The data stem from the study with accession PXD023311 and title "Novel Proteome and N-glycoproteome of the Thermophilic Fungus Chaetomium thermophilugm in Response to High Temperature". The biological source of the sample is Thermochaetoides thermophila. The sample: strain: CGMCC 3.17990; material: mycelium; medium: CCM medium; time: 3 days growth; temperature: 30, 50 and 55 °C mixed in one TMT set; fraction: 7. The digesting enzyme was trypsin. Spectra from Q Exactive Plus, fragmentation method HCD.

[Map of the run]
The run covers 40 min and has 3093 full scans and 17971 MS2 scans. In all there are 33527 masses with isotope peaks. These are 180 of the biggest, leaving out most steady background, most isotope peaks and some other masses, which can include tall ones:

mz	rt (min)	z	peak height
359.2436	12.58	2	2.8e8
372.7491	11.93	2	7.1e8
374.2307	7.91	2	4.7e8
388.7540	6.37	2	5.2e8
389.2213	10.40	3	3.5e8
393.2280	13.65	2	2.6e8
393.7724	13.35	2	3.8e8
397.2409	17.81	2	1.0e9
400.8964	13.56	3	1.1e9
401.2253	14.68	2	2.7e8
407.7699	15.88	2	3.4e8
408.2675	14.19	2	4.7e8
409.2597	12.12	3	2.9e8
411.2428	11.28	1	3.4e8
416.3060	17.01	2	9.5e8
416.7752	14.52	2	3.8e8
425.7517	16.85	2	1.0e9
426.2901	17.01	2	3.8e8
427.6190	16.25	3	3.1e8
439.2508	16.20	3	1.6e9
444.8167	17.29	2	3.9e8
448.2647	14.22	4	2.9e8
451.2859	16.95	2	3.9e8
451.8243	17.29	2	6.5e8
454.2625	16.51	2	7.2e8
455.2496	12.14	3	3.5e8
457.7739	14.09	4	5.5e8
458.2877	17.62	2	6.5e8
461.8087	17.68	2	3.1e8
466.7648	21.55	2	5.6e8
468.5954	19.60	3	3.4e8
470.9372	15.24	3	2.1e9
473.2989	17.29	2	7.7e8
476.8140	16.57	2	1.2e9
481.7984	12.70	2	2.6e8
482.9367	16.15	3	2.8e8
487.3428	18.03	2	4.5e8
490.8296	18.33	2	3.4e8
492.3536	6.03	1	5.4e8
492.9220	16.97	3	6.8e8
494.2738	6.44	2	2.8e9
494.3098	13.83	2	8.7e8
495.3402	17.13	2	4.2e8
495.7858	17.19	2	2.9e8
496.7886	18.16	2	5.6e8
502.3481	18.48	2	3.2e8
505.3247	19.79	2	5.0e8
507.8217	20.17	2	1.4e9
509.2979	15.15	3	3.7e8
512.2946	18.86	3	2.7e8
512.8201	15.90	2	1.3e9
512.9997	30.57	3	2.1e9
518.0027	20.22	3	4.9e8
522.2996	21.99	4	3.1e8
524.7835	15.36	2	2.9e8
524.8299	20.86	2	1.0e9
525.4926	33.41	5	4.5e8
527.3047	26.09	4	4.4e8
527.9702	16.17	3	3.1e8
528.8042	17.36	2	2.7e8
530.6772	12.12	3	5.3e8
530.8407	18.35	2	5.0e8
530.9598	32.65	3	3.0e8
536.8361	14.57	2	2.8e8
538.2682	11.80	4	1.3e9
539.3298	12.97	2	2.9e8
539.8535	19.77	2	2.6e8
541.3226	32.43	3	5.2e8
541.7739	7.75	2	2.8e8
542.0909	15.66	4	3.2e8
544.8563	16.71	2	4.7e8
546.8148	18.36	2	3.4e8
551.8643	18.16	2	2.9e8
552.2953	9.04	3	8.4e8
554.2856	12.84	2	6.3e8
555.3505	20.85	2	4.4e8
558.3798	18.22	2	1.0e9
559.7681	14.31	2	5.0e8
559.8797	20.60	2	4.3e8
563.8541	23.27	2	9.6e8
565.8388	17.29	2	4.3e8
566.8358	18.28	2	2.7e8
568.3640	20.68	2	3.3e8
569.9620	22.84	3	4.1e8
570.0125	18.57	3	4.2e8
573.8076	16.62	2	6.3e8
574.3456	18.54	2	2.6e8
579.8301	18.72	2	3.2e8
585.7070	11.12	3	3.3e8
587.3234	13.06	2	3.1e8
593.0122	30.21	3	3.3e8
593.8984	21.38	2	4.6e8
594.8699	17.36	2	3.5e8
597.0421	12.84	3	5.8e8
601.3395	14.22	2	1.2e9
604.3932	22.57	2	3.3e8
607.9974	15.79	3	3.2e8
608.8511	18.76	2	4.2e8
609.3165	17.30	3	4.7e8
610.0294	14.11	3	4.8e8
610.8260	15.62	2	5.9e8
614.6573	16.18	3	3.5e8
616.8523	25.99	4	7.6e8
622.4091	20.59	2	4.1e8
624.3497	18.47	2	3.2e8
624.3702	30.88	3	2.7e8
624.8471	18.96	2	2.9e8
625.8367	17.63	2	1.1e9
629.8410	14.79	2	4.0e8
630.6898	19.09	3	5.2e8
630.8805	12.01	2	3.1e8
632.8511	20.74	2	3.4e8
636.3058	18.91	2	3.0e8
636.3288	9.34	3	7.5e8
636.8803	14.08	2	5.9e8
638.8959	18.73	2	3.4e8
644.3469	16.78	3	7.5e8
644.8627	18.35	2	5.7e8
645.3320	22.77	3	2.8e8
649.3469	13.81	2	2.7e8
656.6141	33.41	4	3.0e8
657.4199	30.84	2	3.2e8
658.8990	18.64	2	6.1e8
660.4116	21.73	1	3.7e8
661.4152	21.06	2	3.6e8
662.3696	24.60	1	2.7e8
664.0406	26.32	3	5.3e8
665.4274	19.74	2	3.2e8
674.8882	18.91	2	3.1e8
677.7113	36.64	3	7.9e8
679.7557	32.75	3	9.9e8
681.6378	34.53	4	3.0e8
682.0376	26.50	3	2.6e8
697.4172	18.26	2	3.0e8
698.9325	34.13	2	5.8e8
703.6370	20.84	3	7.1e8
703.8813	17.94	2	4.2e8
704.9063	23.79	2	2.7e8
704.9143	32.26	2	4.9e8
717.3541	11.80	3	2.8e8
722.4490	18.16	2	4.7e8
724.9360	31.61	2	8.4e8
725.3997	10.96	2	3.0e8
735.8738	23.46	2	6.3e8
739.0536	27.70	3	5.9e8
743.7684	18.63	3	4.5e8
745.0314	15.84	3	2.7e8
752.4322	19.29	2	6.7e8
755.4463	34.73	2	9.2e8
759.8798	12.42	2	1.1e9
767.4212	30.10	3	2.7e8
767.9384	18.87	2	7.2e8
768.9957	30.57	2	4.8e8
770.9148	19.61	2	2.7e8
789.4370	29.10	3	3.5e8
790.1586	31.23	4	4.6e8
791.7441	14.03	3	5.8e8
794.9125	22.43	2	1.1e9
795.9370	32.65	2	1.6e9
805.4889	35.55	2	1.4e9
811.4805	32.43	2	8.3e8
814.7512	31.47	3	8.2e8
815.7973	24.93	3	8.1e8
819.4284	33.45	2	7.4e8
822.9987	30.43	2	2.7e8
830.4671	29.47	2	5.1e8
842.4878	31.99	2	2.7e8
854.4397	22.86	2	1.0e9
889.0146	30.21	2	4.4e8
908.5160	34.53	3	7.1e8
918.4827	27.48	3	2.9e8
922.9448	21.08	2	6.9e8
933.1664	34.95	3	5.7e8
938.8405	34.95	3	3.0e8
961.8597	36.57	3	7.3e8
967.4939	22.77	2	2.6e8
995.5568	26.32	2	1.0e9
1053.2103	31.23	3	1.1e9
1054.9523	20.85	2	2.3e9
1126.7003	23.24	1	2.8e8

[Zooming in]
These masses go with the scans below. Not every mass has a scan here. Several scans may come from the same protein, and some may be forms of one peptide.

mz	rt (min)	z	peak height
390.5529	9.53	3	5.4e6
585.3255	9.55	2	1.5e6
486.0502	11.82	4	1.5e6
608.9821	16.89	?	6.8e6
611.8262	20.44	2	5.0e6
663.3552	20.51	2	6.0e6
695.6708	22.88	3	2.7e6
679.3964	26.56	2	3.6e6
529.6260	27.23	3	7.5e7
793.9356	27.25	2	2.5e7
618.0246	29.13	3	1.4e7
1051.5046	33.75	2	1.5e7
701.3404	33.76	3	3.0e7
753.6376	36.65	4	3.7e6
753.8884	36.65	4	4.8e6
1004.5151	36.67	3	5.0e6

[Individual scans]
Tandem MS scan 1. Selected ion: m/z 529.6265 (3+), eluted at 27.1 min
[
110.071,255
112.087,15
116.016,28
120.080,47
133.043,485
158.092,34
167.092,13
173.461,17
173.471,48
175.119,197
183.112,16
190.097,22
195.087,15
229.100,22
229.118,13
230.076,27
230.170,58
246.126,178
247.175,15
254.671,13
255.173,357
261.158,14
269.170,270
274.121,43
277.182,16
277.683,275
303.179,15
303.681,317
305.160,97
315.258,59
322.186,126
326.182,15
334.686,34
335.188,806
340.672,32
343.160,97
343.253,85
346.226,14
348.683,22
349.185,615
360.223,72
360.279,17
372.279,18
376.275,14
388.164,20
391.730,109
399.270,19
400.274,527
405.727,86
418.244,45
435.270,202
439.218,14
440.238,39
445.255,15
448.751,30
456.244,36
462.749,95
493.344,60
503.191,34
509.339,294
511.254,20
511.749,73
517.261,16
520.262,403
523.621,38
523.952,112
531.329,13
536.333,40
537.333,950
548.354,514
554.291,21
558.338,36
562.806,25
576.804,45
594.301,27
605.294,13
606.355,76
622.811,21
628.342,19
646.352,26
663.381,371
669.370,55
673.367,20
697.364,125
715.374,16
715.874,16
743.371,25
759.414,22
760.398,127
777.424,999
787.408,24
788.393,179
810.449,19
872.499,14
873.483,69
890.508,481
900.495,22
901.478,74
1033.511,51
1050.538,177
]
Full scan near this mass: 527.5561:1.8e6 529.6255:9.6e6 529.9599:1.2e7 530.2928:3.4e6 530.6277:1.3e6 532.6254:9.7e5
Peptide: [TMT6plex]-IGHC[Carbamidomethyl]LNDLLFR (99%)
Source protein: Formyltetrahydrofolate deformylase-like protein (CTHT_0010500, G0S0M1, Chaetomium thermophilum)
Fragment matches:
* 175.119 = y1
* 322.186 = y2
* 435.270 = y3
* 548.354 = y4
* 663.381 = y5
* 777.424 = y6
* 890.508 = y7
* 1050.538 = y8
* 594.301 = y9(2+)
* 622.811 = y10(2+)
* 343.253 = b1
* 400.274 = b2
* 537.333 = b3
* 269.170 = b3(2+)
* 697.364 = b4
* 349.185 = b4(2+)
* 810.449 = b5
* 405.727 = b5(2+)
* 462.749 = b6(2+)
* 520.262 = b7(2+)
* 576.804 = b8(2+)
* 158.092 = y1-17
* 305.160 = y2-17
* 418.244 = y3-17
* 531.329 = y4-17
* 646.352 = y5-17
* 759.414 = y6-18
* 760.398 = y6-17
* 872.499 = y7-18
* 873.483 = y7-17
* 1033.511 = y8-17
* 517.261 = y8-17(2+)
* 511.254 = b7-18(2+)
* 511.749 = b7-17(2+)
* 315.258 = a1
* 372.279 = a2
* 509.339 = a3
* 669.370 = a4
* 523.621 = prec-18(3+)
* 523.952 = prec-17(3+)
* 167.092 = internal GH-28
* 195.087 = internal GH
* 229.118 = internal DL
* 230.076 = internal ND
* 246.126 = internal C[Carbamidomethyl]L-28
* 261.158 = internal LF
* 274.121 = internal C[Carbamidomethyl]L
* 343.160 = internal LND
* 388.164 = internal C[Carbamidomethyl]LN
* 456.244 = internal LNDL
* 503.191 = internal C[Carbamidomethyl]LND
* 110.071 = immonium H
* 112.087 = immonium R-17
* 120.080 = immonium F
* 133.043 = immonium C(cam)
* 230.170 = whole tag

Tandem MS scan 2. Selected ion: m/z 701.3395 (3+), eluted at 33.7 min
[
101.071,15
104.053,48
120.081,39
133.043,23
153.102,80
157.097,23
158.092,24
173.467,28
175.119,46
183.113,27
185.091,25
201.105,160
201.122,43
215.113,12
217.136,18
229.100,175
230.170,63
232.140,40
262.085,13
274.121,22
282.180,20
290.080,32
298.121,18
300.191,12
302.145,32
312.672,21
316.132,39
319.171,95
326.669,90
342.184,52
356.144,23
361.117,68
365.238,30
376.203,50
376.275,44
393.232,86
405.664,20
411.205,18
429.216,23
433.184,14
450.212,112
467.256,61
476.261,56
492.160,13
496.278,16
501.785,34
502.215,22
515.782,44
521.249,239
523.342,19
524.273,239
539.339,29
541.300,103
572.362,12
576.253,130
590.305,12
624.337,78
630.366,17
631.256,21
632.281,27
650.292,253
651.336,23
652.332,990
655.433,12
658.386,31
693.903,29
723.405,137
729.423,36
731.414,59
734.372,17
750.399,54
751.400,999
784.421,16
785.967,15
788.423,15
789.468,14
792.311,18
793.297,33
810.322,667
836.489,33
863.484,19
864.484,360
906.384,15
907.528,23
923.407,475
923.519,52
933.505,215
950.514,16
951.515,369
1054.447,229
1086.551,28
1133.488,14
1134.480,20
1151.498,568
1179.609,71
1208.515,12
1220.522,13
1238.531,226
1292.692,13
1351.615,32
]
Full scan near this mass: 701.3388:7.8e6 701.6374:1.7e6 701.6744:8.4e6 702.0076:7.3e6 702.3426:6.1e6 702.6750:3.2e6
Peptide: [TMT6plex]-YMQVLSPMLC[Carbamidomethyl]EAMSGR (99%)
Source protein: Formyltetrahydrofolate deformylase-like protein (CTHT_0010500, G0S0M1, Chaetomium thermophilum)
Fragment matches:
* 175.119 = y1
* 232.140 = y2
* 319.171 = y3
* 450.212 = y4
* 521.249 = y5
* 650.292 = y6
* 810.322 = y7
* 405.664 = y7(2+)
* 923.407 = y8
* 1054.447 = y9
* 1151.498 = y10
* 576.253 = y10(2+)
* 1238.531 = y11
* 1351.615 = y12
* 393.232 = b1
* 524.273 = b2
* 652.332 = b3
* 751.400 = b4
* 864.484 = b5
* 951.515 = b6
* 1179.609 = b8
* 1292.692 = b9
* 158.092 = y1-17
* 215.113 = y2-17
* 302.145 = y3-17
* 433.184 = y4-17
* 632.281 = y6-18
* 792.311 = y7-18
* 793.297 = y7-17
* 906.384 = y8-17
* 1133.488 = y10-18
* 1134.480 = y10-17
* 1220.522 = y11-18
* 734.372 = b4-17
* 933.505 = b6-18
* 365.238 = a1
* 496.278 = a2
* 624.337 = a3
* 723.405 = a4
* 836.489 = a5
* 923.519 = a6
* 157.097 = internal SP-28
* 183.113 = internal LS-18
* 185.091 = internal SP
* 201.105 = internal PM-28
* 201.122 = internal LS
* 229.100 = internal PM
* 262.085 = internal C[Carbamidomethyl]E-28
* 274.121 = internal LC[Carbamidomethyl]
* 282.180 = internal VLS-18
* 290.080 = internal C[Carbamidomethyl]E
* 298.121 = internal SPM-18
* 300.191 = internal VLS
* 316.132 = internal SPM
* 342.184 = internal PML
* 361.117 = internal C[Carbamidomethyl]EA
* 429.216 = internal LSPM
* 492.160 = internal C[Carbamidomethyl]EAM
* 502.215 = internal PMLC[Carbamidomethyl]
* 631.256 = internal PMLC[Carbamidomethyl]E
* 101.071 = immonium Q
* 104.053 = immonium M
* 133.043 = immonium C(cam)
* 230.170 = whole tag

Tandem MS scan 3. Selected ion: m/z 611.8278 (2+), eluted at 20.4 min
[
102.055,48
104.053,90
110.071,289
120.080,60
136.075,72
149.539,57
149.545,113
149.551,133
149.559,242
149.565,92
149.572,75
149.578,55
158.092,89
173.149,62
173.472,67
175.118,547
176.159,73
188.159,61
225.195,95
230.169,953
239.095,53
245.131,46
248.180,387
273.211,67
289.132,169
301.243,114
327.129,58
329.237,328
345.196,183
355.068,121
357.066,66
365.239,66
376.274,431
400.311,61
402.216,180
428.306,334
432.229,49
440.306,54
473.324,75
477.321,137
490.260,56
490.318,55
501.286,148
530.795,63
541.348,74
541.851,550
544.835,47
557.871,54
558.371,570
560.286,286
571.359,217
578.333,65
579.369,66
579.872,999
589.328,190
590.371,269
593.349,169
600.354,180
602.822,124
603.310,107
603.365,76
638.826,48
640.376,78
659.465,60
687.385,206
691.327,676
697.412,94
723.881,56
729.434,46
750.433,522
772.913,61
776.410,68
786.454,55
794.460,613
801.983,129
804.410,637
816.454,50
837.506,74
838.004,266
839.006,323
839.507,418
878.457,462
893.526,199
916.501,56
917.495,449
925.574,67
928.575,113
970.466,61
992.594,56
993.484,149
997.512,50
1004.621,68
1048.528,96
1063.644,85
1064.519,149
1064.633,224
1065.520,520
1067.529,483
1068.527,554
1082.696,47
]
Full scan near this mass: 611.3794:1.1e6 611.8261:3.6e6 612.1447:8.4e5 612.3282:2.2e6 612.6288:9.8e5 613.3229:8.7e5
Peptide: [TMT6plex]-DSQMILMR (99%)
Source protein: chitin synthase (CTHT_0030070, G0S3N9, Chaetomium thermophilum)
Fragment matches:
* 175.118 = y1
* 878.457 = y7
* 345.196 = b1
* 432.229 = b2
* 560.286 = b3
* 691.327 = b4
* 804.410 = b5
* 917.495 = b6
* 1048.528 = b7
* 158.092 = y1-17
* 289.132 = y2-17
* 402.216 = y3-17
* 776.410 = a5
* 602.822 = prec-18(2+)
* 603.310 = prec-17(2+)
* 104.053 = immonium M
* 230.169 = whole tag

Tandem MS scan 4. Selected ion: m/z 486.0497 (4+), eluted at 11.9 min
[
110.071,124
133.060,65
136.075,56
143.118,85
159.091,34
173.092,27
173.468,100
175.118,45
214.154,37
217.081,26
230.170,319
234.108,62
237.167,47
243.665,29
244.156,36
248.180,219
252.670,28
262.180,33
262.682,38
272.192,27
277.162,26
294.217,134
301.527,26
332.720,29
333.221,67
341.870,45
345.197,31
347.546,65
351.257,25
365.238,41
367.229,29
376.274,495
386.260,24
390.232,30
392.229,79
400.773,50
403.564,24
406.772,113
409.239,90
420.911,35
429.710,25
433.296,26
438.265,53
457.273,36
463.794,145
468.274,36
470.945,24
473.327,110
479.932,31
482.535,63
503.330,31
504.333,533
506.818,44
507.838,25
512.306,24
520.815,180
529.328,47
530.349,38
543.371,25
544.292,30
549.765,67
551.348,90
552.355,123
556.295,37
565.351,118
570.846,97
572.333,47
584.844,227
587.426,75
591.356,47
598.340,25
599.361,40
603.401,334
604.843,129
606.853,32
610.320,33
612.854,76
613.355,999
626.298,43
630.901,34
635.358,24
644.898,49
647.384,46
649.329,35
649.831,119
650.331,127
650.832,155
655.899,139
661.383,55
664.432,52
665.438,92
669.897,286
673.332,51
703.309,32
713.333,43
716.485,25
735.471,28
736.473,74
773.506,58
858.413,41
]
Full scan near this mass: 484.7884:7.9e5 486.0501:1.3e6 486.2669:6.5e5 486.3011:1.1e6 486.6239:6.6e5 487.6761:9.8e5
Peptide: [TMT6plex]-K[TMT6plex]PQNNQGLVQK[TMT6plex] (99%)
Source protein: AP complex subunit beta (CTHT_0019150, G0S302, Chaetomium thermophilum)
Fragment matches:
* 376.274 = y1
* 504.333 = y2
* 252.670 = y2(2+)
* 603.401 = y3
* 716.485 = y4
* 773.506 = y5
* 587.426 = b1
* 294.217 = b1(2+)
* 406.772 = b3(2+)
* 463.794 = b4(2+)
* 520.815 = b5(2+)
* 584.844 = b6(2+)
* 613.355 = b7(2+)
* 669.897 = b8(2+)
* 244.156 = y2-17(2+)
* 512.306 = b5-17(2+)
* 604.843 = b7-17(2+)
* 661.383 = b8-17(2+)
* 230.170 = whole tag

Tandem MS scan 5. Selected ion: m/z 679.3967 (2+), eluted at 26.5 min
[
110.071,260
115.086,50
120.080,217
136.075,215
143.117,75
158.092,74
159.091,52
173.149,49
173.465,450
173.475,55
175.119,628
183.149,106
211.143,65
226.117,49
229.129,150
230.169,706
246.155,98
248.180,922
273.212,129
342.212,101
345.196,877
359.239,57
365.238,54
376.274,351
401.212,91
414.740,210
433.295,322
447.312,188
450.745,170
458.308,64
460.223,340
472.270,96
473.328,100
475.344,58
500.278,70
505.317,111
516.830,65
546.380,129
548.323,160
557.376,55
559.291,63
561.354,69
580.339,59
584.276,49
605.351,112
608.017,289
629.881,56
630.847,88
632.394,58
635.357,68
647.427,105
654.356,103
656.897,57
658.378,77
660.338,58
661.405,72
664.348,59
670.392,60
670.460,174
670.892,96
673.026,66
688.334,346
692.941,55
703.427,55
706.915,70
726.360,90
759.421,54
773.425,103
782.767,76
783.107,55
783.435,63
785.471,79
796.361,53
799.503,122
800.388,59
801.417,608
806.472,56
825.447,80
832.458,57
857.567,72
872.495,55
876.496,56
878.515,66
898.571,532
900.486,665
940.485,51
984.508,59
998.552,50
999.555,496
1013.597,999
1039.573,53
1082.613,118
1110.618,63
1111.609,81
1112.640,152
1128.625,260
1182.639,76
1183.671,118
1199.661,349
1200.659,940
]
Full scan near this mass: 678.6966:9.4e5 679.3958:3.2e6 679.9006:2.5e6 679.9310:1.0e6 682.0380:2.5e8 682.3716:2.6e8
Peptide: [TMT6plex]-N[Deamidated]DVELVVLAR (99%)
Source protein: Formyltetrahydrofolate deformylase-like protein (CTHT_0010500, G0S0M1, Chaetomium thermophilum)
Fragment matches:
* 175.119 = y1
* 246.155 = y2
* 359.239 = y3
* 458.308 = y4
* 557.376 = y5
* 670.460 = y6
* 799.503 = y7
* 898.571 = y8
* 1013.597 = y9
* 345.196 = b1
* 460.223 = b2
* 559.291 = b3
* 688.334 = b4
* 801.417 = b5
* 900.486 = b6
* 999.555 = b7
* 1112.640 = b8
* 1183.671 = b9
* 158.092 = y1-17
* 229.129 = y2-17
* 342.212 = y3-17
* 660.338 = a4
* 773.425 = a5
* 872.495 = a6
* 670.392 = prec-18(2+)
* 230.169 = whole tag
* 670.892 = prec-18(2+) iso1

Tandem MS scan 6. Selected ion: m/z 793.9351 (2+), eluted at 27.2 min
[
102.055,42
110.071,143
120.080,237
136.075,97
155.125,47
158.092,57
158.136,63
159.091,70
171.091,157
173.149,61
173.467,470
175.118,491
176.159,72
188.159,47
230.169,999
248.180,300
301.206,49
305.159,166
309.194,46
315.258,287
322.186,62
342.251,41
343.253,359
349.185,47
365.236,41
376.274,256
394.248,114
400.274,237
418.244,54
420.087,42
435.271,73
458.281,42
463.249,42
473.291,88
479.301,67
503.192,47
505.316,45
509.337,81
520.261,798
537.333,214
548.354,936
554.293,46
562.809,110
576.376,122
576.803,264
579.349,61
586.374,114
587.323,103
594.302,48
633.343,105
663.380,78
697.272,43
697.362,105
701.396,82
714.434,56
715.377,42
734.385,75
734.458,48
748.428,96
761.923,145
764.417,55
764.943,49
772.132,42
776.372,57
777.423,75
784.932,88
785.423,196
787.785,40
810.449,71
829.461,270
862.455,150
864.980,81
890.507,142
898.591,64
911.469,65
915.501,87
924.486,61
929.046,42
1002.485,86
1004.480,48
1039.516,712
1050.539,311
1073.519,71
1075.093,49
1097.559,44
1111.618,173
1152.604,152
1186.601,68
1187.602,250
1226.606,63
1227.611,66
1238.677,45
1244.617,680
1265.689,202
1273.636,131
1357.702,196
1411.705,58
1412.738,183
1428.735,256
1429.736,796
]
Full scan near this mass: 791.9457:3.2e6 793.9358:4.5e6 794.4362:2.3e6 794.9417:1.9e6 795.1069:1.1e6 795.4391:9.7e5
The same neutral mass as scan 1, in a different charge state and at about the same time. Recurring here: scan 1's y2, y3, y4, y5, y6, y7, y8 and y9(2+).
Peptide: [TMT6plex]-IGHC[Carbamidomethyl]LNDLLFR (99%)
Source protein: Formyltetrahydrofolate deformylase-like protein (CTHT_0010500, G0S0M1, Chaetomium thermophilum)
Fragment matches:
* 175.118 = y1
* 322.186 = y2
* 435.271 = y3
* 548.354 = y4
* 663.380 = y5
* 777.423 = y6
* 890.507 = y7
* 1050.539 = y8
* 1187.602 = y9
* 594.302 = y9(2+)
* 1244.617 = y10
* 343.253 = b1
* 400.274 = b2
* 537.333 = b3
* 697.362 = b4
* 810.449 = b5
* 924.486 = b6
* 1039.516 = b7
* 520.261 = b7(2+)
* 1152.604 = b8
* 576.803 = b8(2+)
* 1265.689 = b9
* 633.343 = b9(2+)
* 158.092 = y1-17
* 305.159 = y2-17
* 418.244 = y3-17
* 1226.606 = y10-18
* 315.258 = a1
* 509.337 = a3
* 784.932 = prec-18(2+)
* 785.423 = prec-17(2+)
* 503.192 = internal C[Carbamidomethyl]LND
* 110.071 = immonium H
* 120.080 = immonium F
* 230.169 = whole tag
* 1227.611 = y10-18 iso1

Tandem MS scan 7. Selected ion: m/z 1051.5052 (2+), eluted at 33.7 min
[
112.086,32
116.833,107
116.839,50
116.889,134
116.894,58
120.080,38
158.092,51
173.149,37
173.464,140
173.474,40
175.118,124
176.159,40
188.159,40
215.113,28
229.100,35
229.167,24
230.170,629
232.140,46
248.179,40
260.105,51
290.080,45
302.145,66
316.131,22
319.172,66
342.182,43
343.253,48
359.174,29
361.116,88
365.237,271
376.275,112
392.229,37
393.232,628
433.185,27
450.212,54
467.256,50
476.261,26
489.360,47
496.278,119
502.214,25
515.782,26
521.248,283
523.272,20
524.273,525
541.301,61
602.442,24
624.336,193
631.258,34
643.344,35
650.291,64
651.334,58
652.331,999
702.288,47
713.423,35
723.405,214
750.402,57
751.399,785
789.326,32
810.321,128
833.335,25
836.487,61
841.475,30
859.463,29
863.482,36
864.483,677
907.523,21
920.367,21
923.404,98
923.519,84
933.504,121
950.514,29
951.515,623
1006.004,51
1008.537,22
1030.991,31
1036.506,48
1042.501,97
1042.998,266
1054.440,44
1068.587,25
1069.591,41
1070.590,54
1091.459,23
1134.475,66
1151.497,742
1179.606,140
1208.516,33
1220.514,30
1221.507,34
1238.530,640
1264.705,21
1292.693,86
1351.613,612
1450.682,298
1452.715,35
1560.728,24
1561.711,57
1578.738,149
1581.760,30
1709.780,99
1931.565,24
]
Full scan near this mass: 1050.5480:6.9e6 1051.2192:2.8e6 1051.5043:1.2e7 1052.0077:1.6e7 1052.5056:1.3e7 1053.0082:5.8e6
Same neutral mass as scan 2, at another charge and at about the same time. Recurring here: scan 2's y5, y6, y7, y8, y9, y10, y11 and y12.
Peptide: [TMT6plex]-YMQVLSPMLC[Carbamidomethyl]EAMSGR (99%)
Source protein: Formyltetrahydrofolate deformylase-like protein (CTHT_0010500, G0S0M1, Chaetomium thermophilum)
Fragment matches:
* 175.118 = y1
* 232.140 = y2
* 319.172 = y3
* 450.212 = y4
* 521.248 = y5
* 650.291 = y6
* 810.321 = y7
* 923.404 = y8
* 1054.440 = y9
* 1151.497 = y10
* 1238.530 = y11
* 1351.613 = y12
* 1450.682 = y13
* 1578.738 = y14
* 1709.780 = y15
* 393.232 = b1
* 524.273 = b2
* 652.331 = b3
* 751.399 = b4
* 864.483 = b5
* 951.515 = b6
* 1179.606 = b8
* 1292.693 = b9
* 1452.715 = b10
* 1581.760 = b11
* 158.092 = y1-17
* 215.113 = y2-17
* 302.145 = y3-17
* 433.185 = y4-17
* 1134.475 = y10-17
* 1220.514 = y11-18
* 1221.507 = y11-17
* 1560.728 = y14-18
* 1561.711 = y14-17
* 933.504 = b6-18
* 365.237 = a1
* 496.278 = a2
* 624.336 = a3
* 723.405 = a4
* 836.487 = a5
* 923.519 = a6
* 1042.501 = prec-18(2+)
* 1042.998 = prec-17(2+)
* 229.100 = internal PM
* 260.105 = internal MQ
* 290.080 = internal C[Carbamidomethyl]E
* 316.131 = internal SPM
* 342.182 = internal PML
* 359.174 = internal MQV
* 361.116 = internal C[Carbamidomethyl]EA
* 502.214 = internal PMLC[Carbamidomethyl]
* 631.258 = internal PMLC[Carbamidomethyl]E
* 702.288 = internal PMLC[Carbamidomethyl]EA
* 112.086 = immonium R-17
* 230.170 = whole tag

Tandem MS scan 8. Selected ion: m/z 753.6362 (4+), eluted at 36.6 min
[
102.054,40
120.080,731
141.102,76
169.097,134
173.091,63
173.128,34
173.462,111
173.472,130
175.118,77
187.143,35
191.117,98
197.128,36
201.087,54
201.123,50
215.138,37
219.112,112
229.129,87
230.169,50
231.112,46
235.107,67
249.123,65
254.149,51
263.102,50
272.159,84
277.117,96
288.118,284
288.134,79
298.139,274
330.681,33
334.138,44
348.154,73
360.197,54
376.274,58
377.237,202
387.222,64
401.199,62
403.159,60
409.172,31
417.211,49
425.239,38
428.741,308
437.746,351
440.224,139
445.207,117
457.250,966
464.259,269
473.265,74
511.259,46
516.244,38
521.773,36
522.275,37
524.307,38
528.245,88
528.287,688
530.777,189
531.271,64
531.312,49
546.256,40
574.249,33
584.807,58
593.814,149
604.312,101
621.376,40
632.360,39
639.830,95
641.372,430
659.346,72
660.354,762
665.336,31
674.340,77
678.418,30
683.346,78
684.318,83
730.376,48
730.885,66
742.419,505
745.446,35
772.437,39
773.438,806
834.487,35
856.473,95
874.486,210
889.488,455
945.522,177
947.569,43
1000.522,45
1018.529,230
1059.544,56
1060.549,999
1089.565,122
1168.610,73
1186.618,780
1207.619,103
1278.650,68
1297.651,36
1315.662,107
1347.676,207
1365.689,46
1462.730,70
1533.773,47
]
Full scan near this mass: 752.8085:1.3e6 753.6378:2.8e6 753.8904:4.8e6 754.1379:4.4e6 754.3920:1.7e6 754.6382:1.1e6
Peptide: [TMT6plex]-FPGEITADFASLAFEPAEFTLAPGQR (99%)
Source protein: Serine-type endopeptidase-like protein (CTHT_0039850, G0S8P3, Chaetomium thermophilum)
Fragment matches:
* 175.118 = y1
* 360.197 = y3
* 457.250 = y4
* 229.129 = y4(2+)
* 528.287 = y5
* 641.372 = y6
* 742.419 = y7
* 889.488 = y8
* 1018.529 = y9
* 1089.565 = y10
* 1186.618 = y11
* 593.814 = y11(2+)
* 1315.662 = y12
* 1462.730 = y13
* 1533.773 = y14
* 377.237 = b1
* 531.312 = b3
* 660.354 = b4
* 773.438 = b5
* 874.486 = b6
* 945.522 = b7
* 1060.549 = b8
* 1207.619 = b9
* 1278.650 = b10
* 1365.689 = b11
* 440.224 = y4-17
* 511.259 = y5-17
* 1000.522 = y9-18
* 1168.610 = y11-18
* 584.807 = y11-18(2+)
* 1297.651 = y12-18
* 856.473 = b6-18
* 1347.676 = b11-18
* 632.360 = a4
* 745.446 = a5
* 141.102 = internal PA-28
* 169.097 = internal PA
* 173.091 = internal TA
* 173.128 = internal SL-28
* 187.143 = internal IT-28
* 191.117 = internal FA-28
* 197.128 = internal IT-18
* 201.087 = internal AE
* 201.123 = internal SL
* 215.138 = internal IT
* 219.112 = internal FA
* 231.112 = internal FT-18
* 235.107 = internal DF-28
* 249.123 = internal FT
* 254.149 = internal ASL-18
* 263.102 = internal DF
* 272.159 = internal ASL
* 277.117 = internal FE
* 288.118 = internal TAD
* 298.139 = internal EPA
* 334.138 = internal ADF
* 348.154 = internal AFE
* 401.199 = internal GEIT
* 445.207 = internal AFEP
* 546.256 = internal PAEFT
* 102.054 = immonium E
* 120.080 = immonium F
* 230.169 = whole tag

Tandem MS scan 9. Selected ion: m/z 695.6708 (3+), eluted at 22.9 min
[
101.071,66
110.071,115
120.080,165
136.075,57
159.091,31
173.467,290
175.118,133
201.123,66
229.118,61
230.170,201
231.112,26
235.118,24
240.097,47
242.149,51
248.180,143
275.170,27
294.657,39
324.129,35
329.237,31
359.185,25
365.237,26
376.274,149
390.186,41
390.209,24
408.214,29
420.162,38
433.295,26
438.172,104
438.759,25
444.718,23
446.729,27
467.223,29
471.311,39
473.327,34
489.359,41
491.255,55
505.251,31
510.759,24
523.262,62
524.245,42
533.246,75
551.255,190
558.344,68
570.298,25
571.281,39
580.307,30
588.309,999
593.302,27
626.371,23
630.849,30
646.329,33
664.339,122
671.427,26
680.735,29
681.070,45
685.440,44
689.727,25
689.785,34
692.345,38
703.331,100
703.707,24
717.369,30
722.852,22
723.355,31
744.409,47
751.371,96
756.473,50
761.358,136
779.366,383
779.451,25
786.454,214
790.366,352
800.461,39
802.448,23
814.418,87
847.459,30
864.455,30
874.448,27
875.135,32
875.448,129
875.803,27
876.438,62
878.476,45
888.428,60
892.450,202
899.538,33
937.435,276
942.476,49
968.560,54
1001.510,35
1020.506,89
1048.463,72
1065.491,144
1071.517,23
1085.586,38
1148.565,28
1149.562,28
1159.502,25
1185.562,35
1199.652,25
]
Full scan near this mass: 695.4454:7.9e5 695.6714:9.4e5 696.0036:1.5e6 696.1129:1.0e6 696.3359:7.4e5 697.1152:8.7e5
Peptide: EGHNILDLQQFSDPTSQR (99%)
Source protein: Formyltetrahydrofolate deformylase-like protein (CTHT_0010500, G0S0M1, Chaetomium thermophilum)
Fragment matches:
* 175.118 = y1
* 390.209 = y3
* 491.255 = y4
* 588.309 = y5
* 294.657 = y5(2+)
* 703.331 = y6
* 790.366 = y7
* 937.435 = y8
* 1065.491 = y9
* 533.246 = y9(2+)
* 324.129 = b3
* 438.172 = b4
* 551.255 = b5
* 664.339 = b6
* 779.366 = b7
* 390.186 = b7(2+)
* 892.450 = b8
* 446.729 = b8(2+)
* 1020.506 = b9
* 510.759 = b9(2+)
* 1148.565 = b10
* 570.298 = y5-18
* 571.281 = y5-17
* 1048.463 = y9-17
* 524.245 = y9-18(2+)
* 420.162 = b4-18
* 646.329 = b6-18
* 761.358 = b7-18
* 523.262 = a5
* 751.371 = a7
* 864.455 = a8
* 201.123 = internal LD-28
* 229.118 = internal LD
* 242.149 = internal LQ
* 101.071 = immonium Q
* 110.071 = immonium H
* 120.080 = immonium F
* 1149.562 = b10 iso1

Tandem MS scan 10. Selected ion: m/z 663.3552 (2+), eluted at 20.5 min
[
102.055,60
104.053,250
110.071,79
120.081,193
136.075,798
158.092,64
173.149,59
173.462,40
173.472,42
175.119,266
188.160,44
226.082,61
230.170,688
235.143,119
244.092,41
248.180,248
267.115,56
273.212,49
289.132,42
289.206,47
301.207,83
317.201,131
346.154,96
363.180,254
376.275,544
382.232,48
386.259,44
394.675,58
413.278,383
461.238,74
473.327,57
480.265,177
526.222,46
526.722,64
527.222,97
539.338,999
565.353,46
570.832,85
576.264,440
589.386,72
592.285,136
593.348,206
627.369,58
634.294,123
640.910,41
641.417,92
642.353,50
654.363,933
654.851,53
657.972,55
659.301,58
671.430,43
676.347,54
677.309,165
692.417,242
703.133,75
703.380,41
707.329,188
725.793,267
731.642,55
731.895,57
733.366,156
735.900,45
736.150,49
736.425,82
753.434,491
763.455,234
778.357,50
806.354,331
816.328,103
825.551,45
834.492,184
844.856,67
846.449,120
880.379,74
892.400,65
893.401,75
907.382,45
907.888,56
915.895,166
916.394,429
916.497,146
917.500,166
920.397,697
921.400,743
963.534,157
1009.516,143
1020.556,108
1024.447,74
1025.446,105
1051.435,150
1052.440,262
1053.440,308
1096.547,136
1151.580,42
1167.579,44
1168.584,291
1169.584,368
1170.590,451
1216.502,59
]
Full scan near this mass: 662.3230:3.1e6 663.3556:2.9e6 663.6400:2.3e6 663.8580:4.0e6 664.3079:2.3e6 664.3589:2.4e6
Peptide: [TMT6plex]-SYIVAAEGMR (99%)
Source protein: Large ribosomal subunit protein uL2m (CTHT_0009980, G0S0G9, Chaetomium thermophilum)
Fragment matches:
* 175.119 = y1
* 363.180 = y3
* 634.294 = y6
* 733.366 = y7
* 846.449 = y8
* 1009.516 = y9
* 317.201 = b1
* 480.265 = b2
* 593.348 = b3
* 692.417 = b4
* 763.455 = b5
* 834.492 = b6
* 963.534 = b7
* 1020.556 = b8
* 158.092 = y1-17
* 289.132 = y2-17
* 346.154 = y3-17
* 289.206 = a1
* 565.353 = a3
* 102.055 = immonium E
* 104.053 = immonium M
* 136.075 = immonium Y
* 230.170 = whole tag

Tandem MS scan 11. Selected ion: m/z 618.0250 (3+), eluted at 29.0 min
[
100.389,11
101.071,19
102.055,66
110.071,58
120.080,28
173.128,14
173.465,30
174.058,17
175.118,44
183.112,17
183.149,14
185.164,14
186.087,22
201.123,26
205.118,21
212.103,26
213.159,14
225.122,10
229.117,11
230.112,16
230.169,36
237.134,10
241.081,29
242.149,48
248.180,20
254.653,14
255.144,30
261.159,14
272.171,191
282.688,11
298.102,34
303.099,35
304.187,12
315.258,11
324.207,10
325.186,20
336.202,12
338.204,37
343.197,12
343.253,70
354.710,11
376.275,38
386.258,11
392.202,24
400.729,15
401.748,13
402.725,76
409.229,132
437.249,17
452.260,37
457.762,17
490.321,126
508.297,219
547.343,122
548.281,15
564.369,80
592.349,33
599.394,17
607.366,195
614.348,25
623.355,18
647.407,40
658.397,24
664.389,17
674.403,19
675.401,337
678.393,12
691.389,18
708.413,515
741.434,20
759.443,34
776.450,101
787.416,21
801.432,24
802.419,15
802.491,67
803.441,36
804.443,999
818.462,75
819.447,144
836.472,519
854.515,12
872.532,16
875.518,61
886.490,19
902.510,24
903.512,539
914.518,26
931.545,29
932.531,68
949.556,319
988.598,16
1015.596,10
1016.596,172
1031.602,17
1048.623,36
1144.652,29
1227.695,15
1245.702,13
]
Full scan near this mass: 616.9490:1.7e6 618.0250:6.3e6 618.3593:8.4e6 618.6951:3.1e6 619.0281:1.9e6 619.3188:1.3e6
Peptide: [TMT6plex]-LFGQEVLQTVVHPR (99%)
Source protein: chitin synthase (CTHT_0030070, G0S3N9, Chaetomium thermophilum)
Fragment matches:
* 175.118 = y1
* 272.171 = y2
* 409.229 = y3
* 205.118 = y3(2+)
* 508.297 = y4
* 254.653 = y4(2+)
* 607.366 = y5
* 304.187 = y5(2+)
* 708.413 = y6
* 354.710 = y6(2+)
* 836.472 = y7
* 949.556 = y8
* 1048.623 = y9
* 343.253 = b1
* 490.321 = b2
* 547.343 = b3
* 675.401 = b4
* 804.443 = b5
* 903.512 = b6
* 1016.596 = b7
* 1144.652 = b8
* 1245.702 = b9
* 255.144 = y2-17
* 392.202 = y3-17
* 691.389 = y6-17
* 818.462 = y7-18
* 819.447 = y7-17
* 931.545 = y8-18
* 932.531 = y8-17
* 1031.602 = y9-17
* 787.416 = b5-17
* 886.490 = b6-17
* 1227.695 = b9-18
* 315.258 = a1
* 647.407 = a4
* 776.450 = a5
* 875.518 = a6
* 988.598 = a7
* 173.128 = internal TV-28
* 183.112 = internal TV-18
* 185.164 = internal VL-28
* 186.087 = internal GQ
* 201.123 = internal TV
* 212.103 = internal QT-18
* 213.159 = internal VL
* 229.117 = internal EV
* 230.112 = internal QT
* 237.134 = internal VH
* 242.149 = internal LQ
* 325.186 = internal LQT-18
* 336.202 = internal VVH
* 343.197 = internal LQT
* 437.249 = internal TVVH
* 101.071 = immonium Q
* 102.055 = immonium E
* 110.071 = immonium H
* 120.080 = immonium F
* 230.169 = whole tag

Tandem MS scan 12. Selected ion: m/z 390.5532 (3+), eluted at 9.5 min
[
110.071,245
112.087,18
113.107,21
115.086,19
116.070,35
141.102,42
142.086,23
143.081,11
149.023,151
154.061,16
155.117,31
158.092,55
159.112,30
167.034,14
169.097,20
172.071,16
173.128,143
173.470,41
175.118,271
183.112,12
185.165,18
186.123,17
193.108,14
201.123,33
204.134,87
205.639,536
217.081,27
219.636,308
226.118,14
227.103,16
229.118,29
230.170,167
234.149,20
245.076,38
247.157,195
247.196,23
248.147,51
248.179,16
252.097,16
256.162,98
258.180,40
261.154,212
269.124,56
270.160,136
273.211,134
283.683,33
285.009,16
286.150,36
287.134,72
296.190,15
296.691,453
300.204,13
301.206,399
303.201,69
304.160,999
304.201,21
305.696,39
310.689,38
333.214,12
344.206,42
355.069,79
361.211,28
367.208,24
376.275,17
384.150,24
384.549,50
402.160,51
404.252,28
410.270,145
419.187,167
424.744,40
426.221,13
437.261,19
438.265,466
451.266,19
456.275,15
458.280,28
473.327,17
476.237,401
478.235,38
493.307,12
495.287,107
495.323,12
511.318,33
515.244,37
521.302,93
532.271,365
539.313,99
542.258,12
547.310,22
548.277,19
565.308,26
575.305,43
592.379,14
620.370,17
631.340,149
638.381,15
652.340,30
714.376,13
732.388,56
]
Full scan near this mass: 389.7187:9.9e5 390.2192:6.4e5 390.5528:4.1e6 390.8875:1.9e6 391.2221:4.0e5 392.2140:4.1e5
Peptide: [TMT6plex]-AHTVLDER (99%)
Source protein: Serine-type endopeptidase-like protein (CTHT_0039850, G0S8P3, Chaetomium thermophilum)
Fragment matches:
* 175.118 = y1
* 304.160 = y2
* 419.187 = y3
* 532.271 = y4
* 631.340 = y5
* 732.388 = y6
* 301.206 = b1
* 438.265 = b2
* 219.636 = b2(2+)
* 539.313 = b3
* 270.160 = b3(2+)
* 638.381 = b4
* 158.092 = y1-17
* 286.150 = y2-18
* 287.134 = y2-17
* 402.160 = y3-17
* 515.244 = y4-17
* 714.376 = y6-18
* 426.221 = y7-18(2+)
* 521.302 = b3-18
* 261.154 = b3-18(2+)
* 620.370 = b4-18
* 310.689 = b4-18(2+)
* 424.744 = b6-18(2+)
* 273.211 = a1
* 410.270 = a2
* 511.318 = a3
* 384.549 = prec-18(3+)
* 173.128 = internal TV-28
* 183.112 = internal TV-18
* 201.123 = internal TV
* 217.081 = internal DE-28
* 229.118 = internal LD
* 245.076 = internal DE
* 451.266 = internal HTVL
* 110.071 = immonium H
* 112.087 = immonium R-17
* 230.170 = whole tag

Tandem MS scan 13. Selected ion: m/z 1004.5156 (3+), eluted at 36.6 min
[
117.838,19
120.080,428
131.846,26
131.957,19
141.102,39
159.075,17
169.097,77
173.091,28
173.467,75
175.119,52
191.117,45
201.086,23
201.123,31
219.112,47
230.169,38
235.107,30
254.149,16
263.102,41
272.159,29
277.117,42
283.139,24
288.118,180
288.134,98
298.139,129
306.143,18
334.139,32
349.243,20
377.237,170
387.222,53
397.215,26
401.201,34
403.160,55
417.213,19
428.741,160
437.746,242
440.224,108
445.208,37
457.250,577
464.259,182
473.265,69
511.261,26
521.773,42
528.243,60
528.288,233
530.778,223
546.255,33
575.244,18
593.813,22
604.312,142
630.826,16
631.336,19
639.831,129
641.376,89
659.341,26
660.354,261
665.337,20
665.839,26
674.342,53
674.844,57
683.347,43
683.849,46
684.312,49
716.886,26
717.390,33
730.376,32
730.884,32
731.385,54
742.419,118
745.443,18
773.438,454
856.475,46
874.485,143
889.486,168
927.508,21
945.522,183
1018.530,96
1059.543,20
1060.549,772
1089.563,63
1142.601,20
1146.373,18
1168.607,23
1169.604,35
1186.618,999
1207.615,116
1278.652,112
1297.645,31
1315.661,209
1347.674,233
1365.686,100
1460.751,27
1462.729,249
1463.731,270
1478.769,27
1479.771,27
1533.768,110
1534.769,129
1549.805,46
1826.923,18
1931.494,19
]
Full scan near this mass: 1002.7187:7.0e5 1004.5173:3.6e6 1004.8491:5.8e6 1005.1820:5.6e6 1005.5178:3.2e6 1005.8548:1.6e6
The same neutral mass as scan 8, in a different charge state and at about the same time. Recurring here: scan 8's y8, y9, y10, y11, y11(2+), y12, y13 and y14.
Peptide: [TMT6plex]-FPGEITADFASLAFEPAEFTLAPGQR (99%)
Source protein: Serine-type endopeptidase-like protein (CTHT_0039850, G0S8P3, Chaetomium thermophilum)
Fragment matches:
* 175.119 = y1
* 457.250 = y4
* 528.288 = y5
* 641.376 = y6
* 742.419 = y7
* 889.486 = y8
* 1018.530 = y9
* 1089.563 = y10
* 1186.618 = y11
* 593.813 = y11(2+)
* 1315.661 = y12
* 1462.729 = y13
* 1533.768 = y14
* 377.237 = b1
* 660.354 = b4
* 773.438 = b5
* 874.485 = b6
* 945.522 = b7
* 1060.549 = b8
* 1207.615 = b9
* 1278.652 = b10
* 1365.686 = b11
* 1478.769 = b12
* 1549.805 = b13
* 440.224 = y4-17
* 511.261 = y5-17
* 1168.607 = y11-18
* 1297.645 = y12-18
* 856.475 = b6-18
* 927.508 = b7-18
* 1347.674 = b11-18
* 1460.751 = b12-18
* 349.243 = a1
* 745.443 = a5
* 141.102 = internal PA-28
* 159.075 = internal AS
* 169.097 = internal PA
* 173.091 = internal TA
* 191.117 = internal FA-28
* 201.086 = internal AE
* 201.123 = internal SL
* 219.112 = internal FA
* 235.107 = internal DF-28
* 254.149 = internal ASL-18
* 263.102 = internal DF
* 272.159 = internal ASL
* 277.117 = internal FE
* 283.139 = internal PGQ
* 288.118 = internal TAD
* 288.134 = internal FAS-18
* 298.139 = internal EPA
* 306.143 = internal FAS
* 334.139 = internal ADF
* 401.201 = internal GEIT
* 445.208 = internal AFEP
* 546.255 = internal PAEFT
* 659.341 = internal PAEFTL
* 120.080 = immonium F
* 230.169 = whole tag
* 1463.731 = y13 iso1
* 1479.771 = b12 iso1
* 1534.769 = y14 iso1

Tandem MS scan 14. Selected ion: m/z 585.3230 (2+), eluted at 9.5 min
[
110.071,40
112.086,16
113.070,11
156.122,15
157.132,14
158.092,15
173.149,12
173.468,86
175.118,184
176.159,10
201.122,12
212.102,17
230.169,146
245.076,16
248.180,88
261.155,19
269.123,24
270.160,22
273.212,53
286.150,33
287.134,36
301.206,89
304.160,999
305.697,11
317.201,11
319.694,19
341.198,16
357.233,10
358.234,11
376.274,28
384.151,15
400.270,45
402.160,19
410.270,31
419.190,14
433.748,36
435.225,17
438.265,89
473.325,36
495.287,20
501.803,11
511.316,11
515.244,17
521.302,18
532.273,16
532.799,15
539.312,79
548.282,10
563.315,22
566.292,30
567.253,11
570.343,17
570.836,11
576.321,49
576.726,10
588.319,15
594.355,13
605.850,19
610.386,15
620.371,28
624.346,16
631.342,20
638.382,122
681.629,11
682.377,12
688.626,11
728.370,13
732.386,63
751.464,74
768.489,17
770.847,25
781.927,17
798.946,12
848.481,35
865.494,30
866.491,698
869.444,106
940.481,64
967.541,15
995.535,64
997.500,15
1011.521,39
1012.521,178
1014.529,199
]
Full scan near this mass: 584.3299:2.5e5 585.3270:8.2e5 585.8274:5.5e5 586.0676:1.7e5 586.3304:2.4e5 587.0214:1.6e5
The same neutral mass as scan 12, in a different charge state and at about the same time. Recurring here: that scan's b3, b4, y1, y2, y3, y4, y5 and y6.
Peptide: [TMT6plex]-AHTVLDER (90%)
Source protein: Serine-type endopeptidase-like protein (CTHT_0039850, G0S8P3, Chaetomium thermophilum)
Fragment matches:
* 175.118 = y1
* 304.160 = y2
* 419.190 = y3
* 532.273 = y4
* 631.342 = y5
* 732.386 = y6
* 869.444 = y7
* 435.225 = y7(2+)
* 301.206 = b1
* 438.265 = b2
* 539.312 = b3
* 638.382 = b4
* 319.694 = b4(2+)
* 751.464 = b5
* 866.491 = b6
* 433.748 = b6(2+)
* 995.535 = b7
* 158.092 = y1-17
* 286.150 = y2-18
* 287.134 = y2-17
* 402.160 = y3-17
* 515.244 = y4-17
* 521.302 = b3-18
* 620.371 = b4-18
* 848.481 = b6-18
* 273.212 = a1
* 410.270 = a2
* 511.316 = a3
* 610.386 = a4
* 967.541 = a7
* 576.321 = prec-18(2+)
* 201.122 = internal TV
* 245.076 = internal DE
* 110.071 = immonium H
* 112.086 = immonium R-17
* 230.169 = whole tag

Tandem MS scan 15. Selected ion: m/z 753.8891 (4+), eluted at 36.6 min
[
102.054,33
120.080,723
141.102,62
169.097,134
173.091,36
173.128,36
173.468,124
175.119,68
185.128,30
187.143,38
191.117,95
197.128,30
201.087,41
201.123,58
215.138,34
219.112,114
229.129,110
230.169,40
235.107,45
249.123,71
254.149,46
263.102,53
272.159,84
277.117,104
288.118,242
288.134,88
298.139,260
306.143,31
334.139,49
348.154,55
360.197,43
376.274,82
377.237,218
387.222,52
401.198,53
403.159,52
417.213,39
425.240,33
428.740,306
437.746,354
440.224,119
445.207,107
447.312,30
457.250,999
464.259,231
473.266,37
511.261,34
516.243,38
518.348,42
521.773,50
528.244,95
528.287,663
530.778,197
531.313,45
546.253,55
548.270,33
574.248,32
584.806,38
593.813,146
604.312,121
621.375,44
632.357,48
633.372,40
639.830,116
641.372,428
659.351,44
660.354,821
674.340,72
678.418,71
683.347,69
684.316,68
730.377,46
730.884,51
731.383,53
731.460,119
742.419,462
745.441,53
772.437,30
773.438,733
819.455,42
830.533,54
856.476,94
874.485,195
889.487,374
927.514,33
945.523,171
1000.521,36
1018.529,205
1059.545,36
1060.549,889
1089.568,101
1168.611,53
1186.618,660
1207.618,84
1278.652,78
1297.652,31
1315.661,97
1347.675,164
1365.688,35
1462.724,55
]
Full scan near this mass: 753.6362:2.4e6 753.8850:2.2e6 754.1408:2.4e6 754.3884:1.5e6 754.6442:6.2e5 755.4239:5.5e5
Peptide: [TMT6plex]-FPGEITADFASLAFEPAEFTLAPGQR selected as M+1 (99%)
Source protein: Serine-type endopeptidase-like protein (CTHT_0039850, G0S8P3, Chaetomium thermophilum)
Fragment matches:
* 175.119 = y1
* 360.197 = y3
* 457.250 = y4
* 229.129 = y4(2+)
* 528.287 = y5
* 641.372 = y6
* 742.419 = y7
* 889.487 = y8
* 1018.529 = y9
* 1089.568 = y10
* 1186.618 = y11
* 593.813 = y11(2+)
* 1315.661 = y12
* 1462.724 = y13
* 377.237 = b1
* 531.313 = b3
* 660.354 = b4
* 773.438 = b5
* 874.485 = b6
* 945.523 = b7
* 1060.549 = b8
* 1207.618 = b9
* 1278.652 = b10
* 1365.688 = b11
* 440.224 = y4-17
* 511.261 = y5-17
* 1000.521 = y9-18
* 1168.611 = y11-18
* 584.806 = y11-18(2+)
* 1297.652 = y12-18
* 856.476 = b6-18
* 927.514 = b7-18
* 1347.675 = b11-18
* 632.357 = a4
* 745.441 = a5
* 141.102 = internal PA-28
* 169.097 = internal PA
* 173.091 = internal TA
* 173.128 = internal SL-28
* 185.128 = internal LA
* 187.143 = internal IT-28
* 191.117 = internal FA-28
* 197.128 = internal IT-18
* 201.087 = internal AE
* 201.123 = internal SL
* 215.138 = internal IT
* 219.112 = internal FA
* 235.107 = internal DF-28
* 249.123 = internal FT
* 254.149 = internal ASL-18
* 263.102 = internal DF
* 272.159 = internal ASL
* 277.117 = internal FE
* 288.118 = internal TAD
* 288.134 = internal FAS-18
* 298.139 = internal EPA
* 306.143 = internal FAS
* 334.139 = internal ADF
* 348.154 = internal AFE
* 445.207 = internal AFEP
* 546.253 = internal PAEFT
* 102.054 = immonium E
* 120.080 = immonium F
* 230.169 = whole tag

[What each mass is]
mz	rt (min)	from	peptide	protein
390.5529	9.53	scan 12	[TMT6plex]-AHTVLDER	Serine-type endopeptidase-like protein (G0S8P3)
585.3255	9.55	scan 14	[TMT6plex]-AHTVLDER	Serine-type endopeptidase-like protein (G0S8P3)
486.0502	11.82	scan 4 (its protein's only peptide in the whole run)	[TMT6plex]-K[TMT6plex]PQNNQGLVQK[TMT6plex]	AP complex subunit beta (G0S302) (rests on one peptide)
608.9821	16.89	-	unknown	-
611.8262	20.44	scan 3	[TMT6plex]-DSQMILMR	chitin synthase (G0S3N9)
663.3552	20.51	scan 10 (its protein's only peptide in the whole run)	[TMT6plex]-SYIVAAEGMR	Large ribosomal subunit protein uL2m (G0S0G9) (rests on one peptide)
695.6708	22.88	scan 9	EGHNILDLQQFSDPTSQR	Formyltetrahydrofolate deformylase-like protein (G0S0M1)
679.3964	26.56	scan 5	[TMT6plex]-N[Deamidated]DVELVVLAR	Formyltetrahydrofolate deformylase-like protein (G0S0M1)
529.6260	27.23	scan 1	[TMT6plex]-IGHC[Carbamidomethyl]LNDLLFR	Formyltetrahydrofolate deformylase-like protein (G0S0M1)
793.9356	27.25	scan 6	[TMT6plex]-IGHC[Carbamidomethyl]LNDLLFR	Formyltetrahydrofolate deformylase-like protein (G0S0M1)
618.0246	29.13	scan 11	[TMT6plex]-LFGQEVLQTVVHPR	chitin synthase (G0S3N9)
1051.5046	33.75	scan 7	[TMT6plex]-YMQVLSPMLC[Carbamidomethyl]EAMSGR	Formyltetrahydrofolate deformylase-like protein (G0S0M1)
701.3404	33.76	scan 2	[TMT6plex]-YMQVLSPMLC[Carbamidomethyl]EAMSGR	Formyltetrahydrofolate deformylase-like protein (G0S0M1)
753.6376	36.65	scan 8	[TMT6plex]-FPGEITADFASLAFEPAEFTLAPGQR	Serine-type endopeptidase-like protein (G0S8P3)
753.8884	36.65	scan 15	[TMT6plex]-FPGEITADFASLAFEPAEFTLAPGQR selected as M+1	Serine-type endopeptidase-like protein (G0S8P3)
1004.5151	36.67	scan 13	[TMT6plex]-FPGEITADFASLAFEPAEFTLAPGQR	Serine-type endopeptidase-like protein (G0S8P3)

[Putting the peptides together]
- Scans 1, 2, 5, 6, 7 and 9: 4 peptides of Formyltetrahydrofolate deformylase-like protein (CTHT_0010500, G0S0M1, Chaetomium thermophilum). These scans cover residues 30-47, 98-108 and 163-188 of its 285 residues.
- Scans 3 and 11: 2 peptides of chitin synthase (CTHT_0030070, G0S3N9, Chaetomium thermophilum). These scans cover residues 565-578 and 1350-1357 of its 1874 residues.
- Scans 8, 12, 13, 14 and 15: 2 peptides of Serine-type endopeptidase-like protein (CTHT_0039850, G0S8P3, Chaetomium thermophilum). These scans cover residues 663-688 and 736-743 of its 919 residues.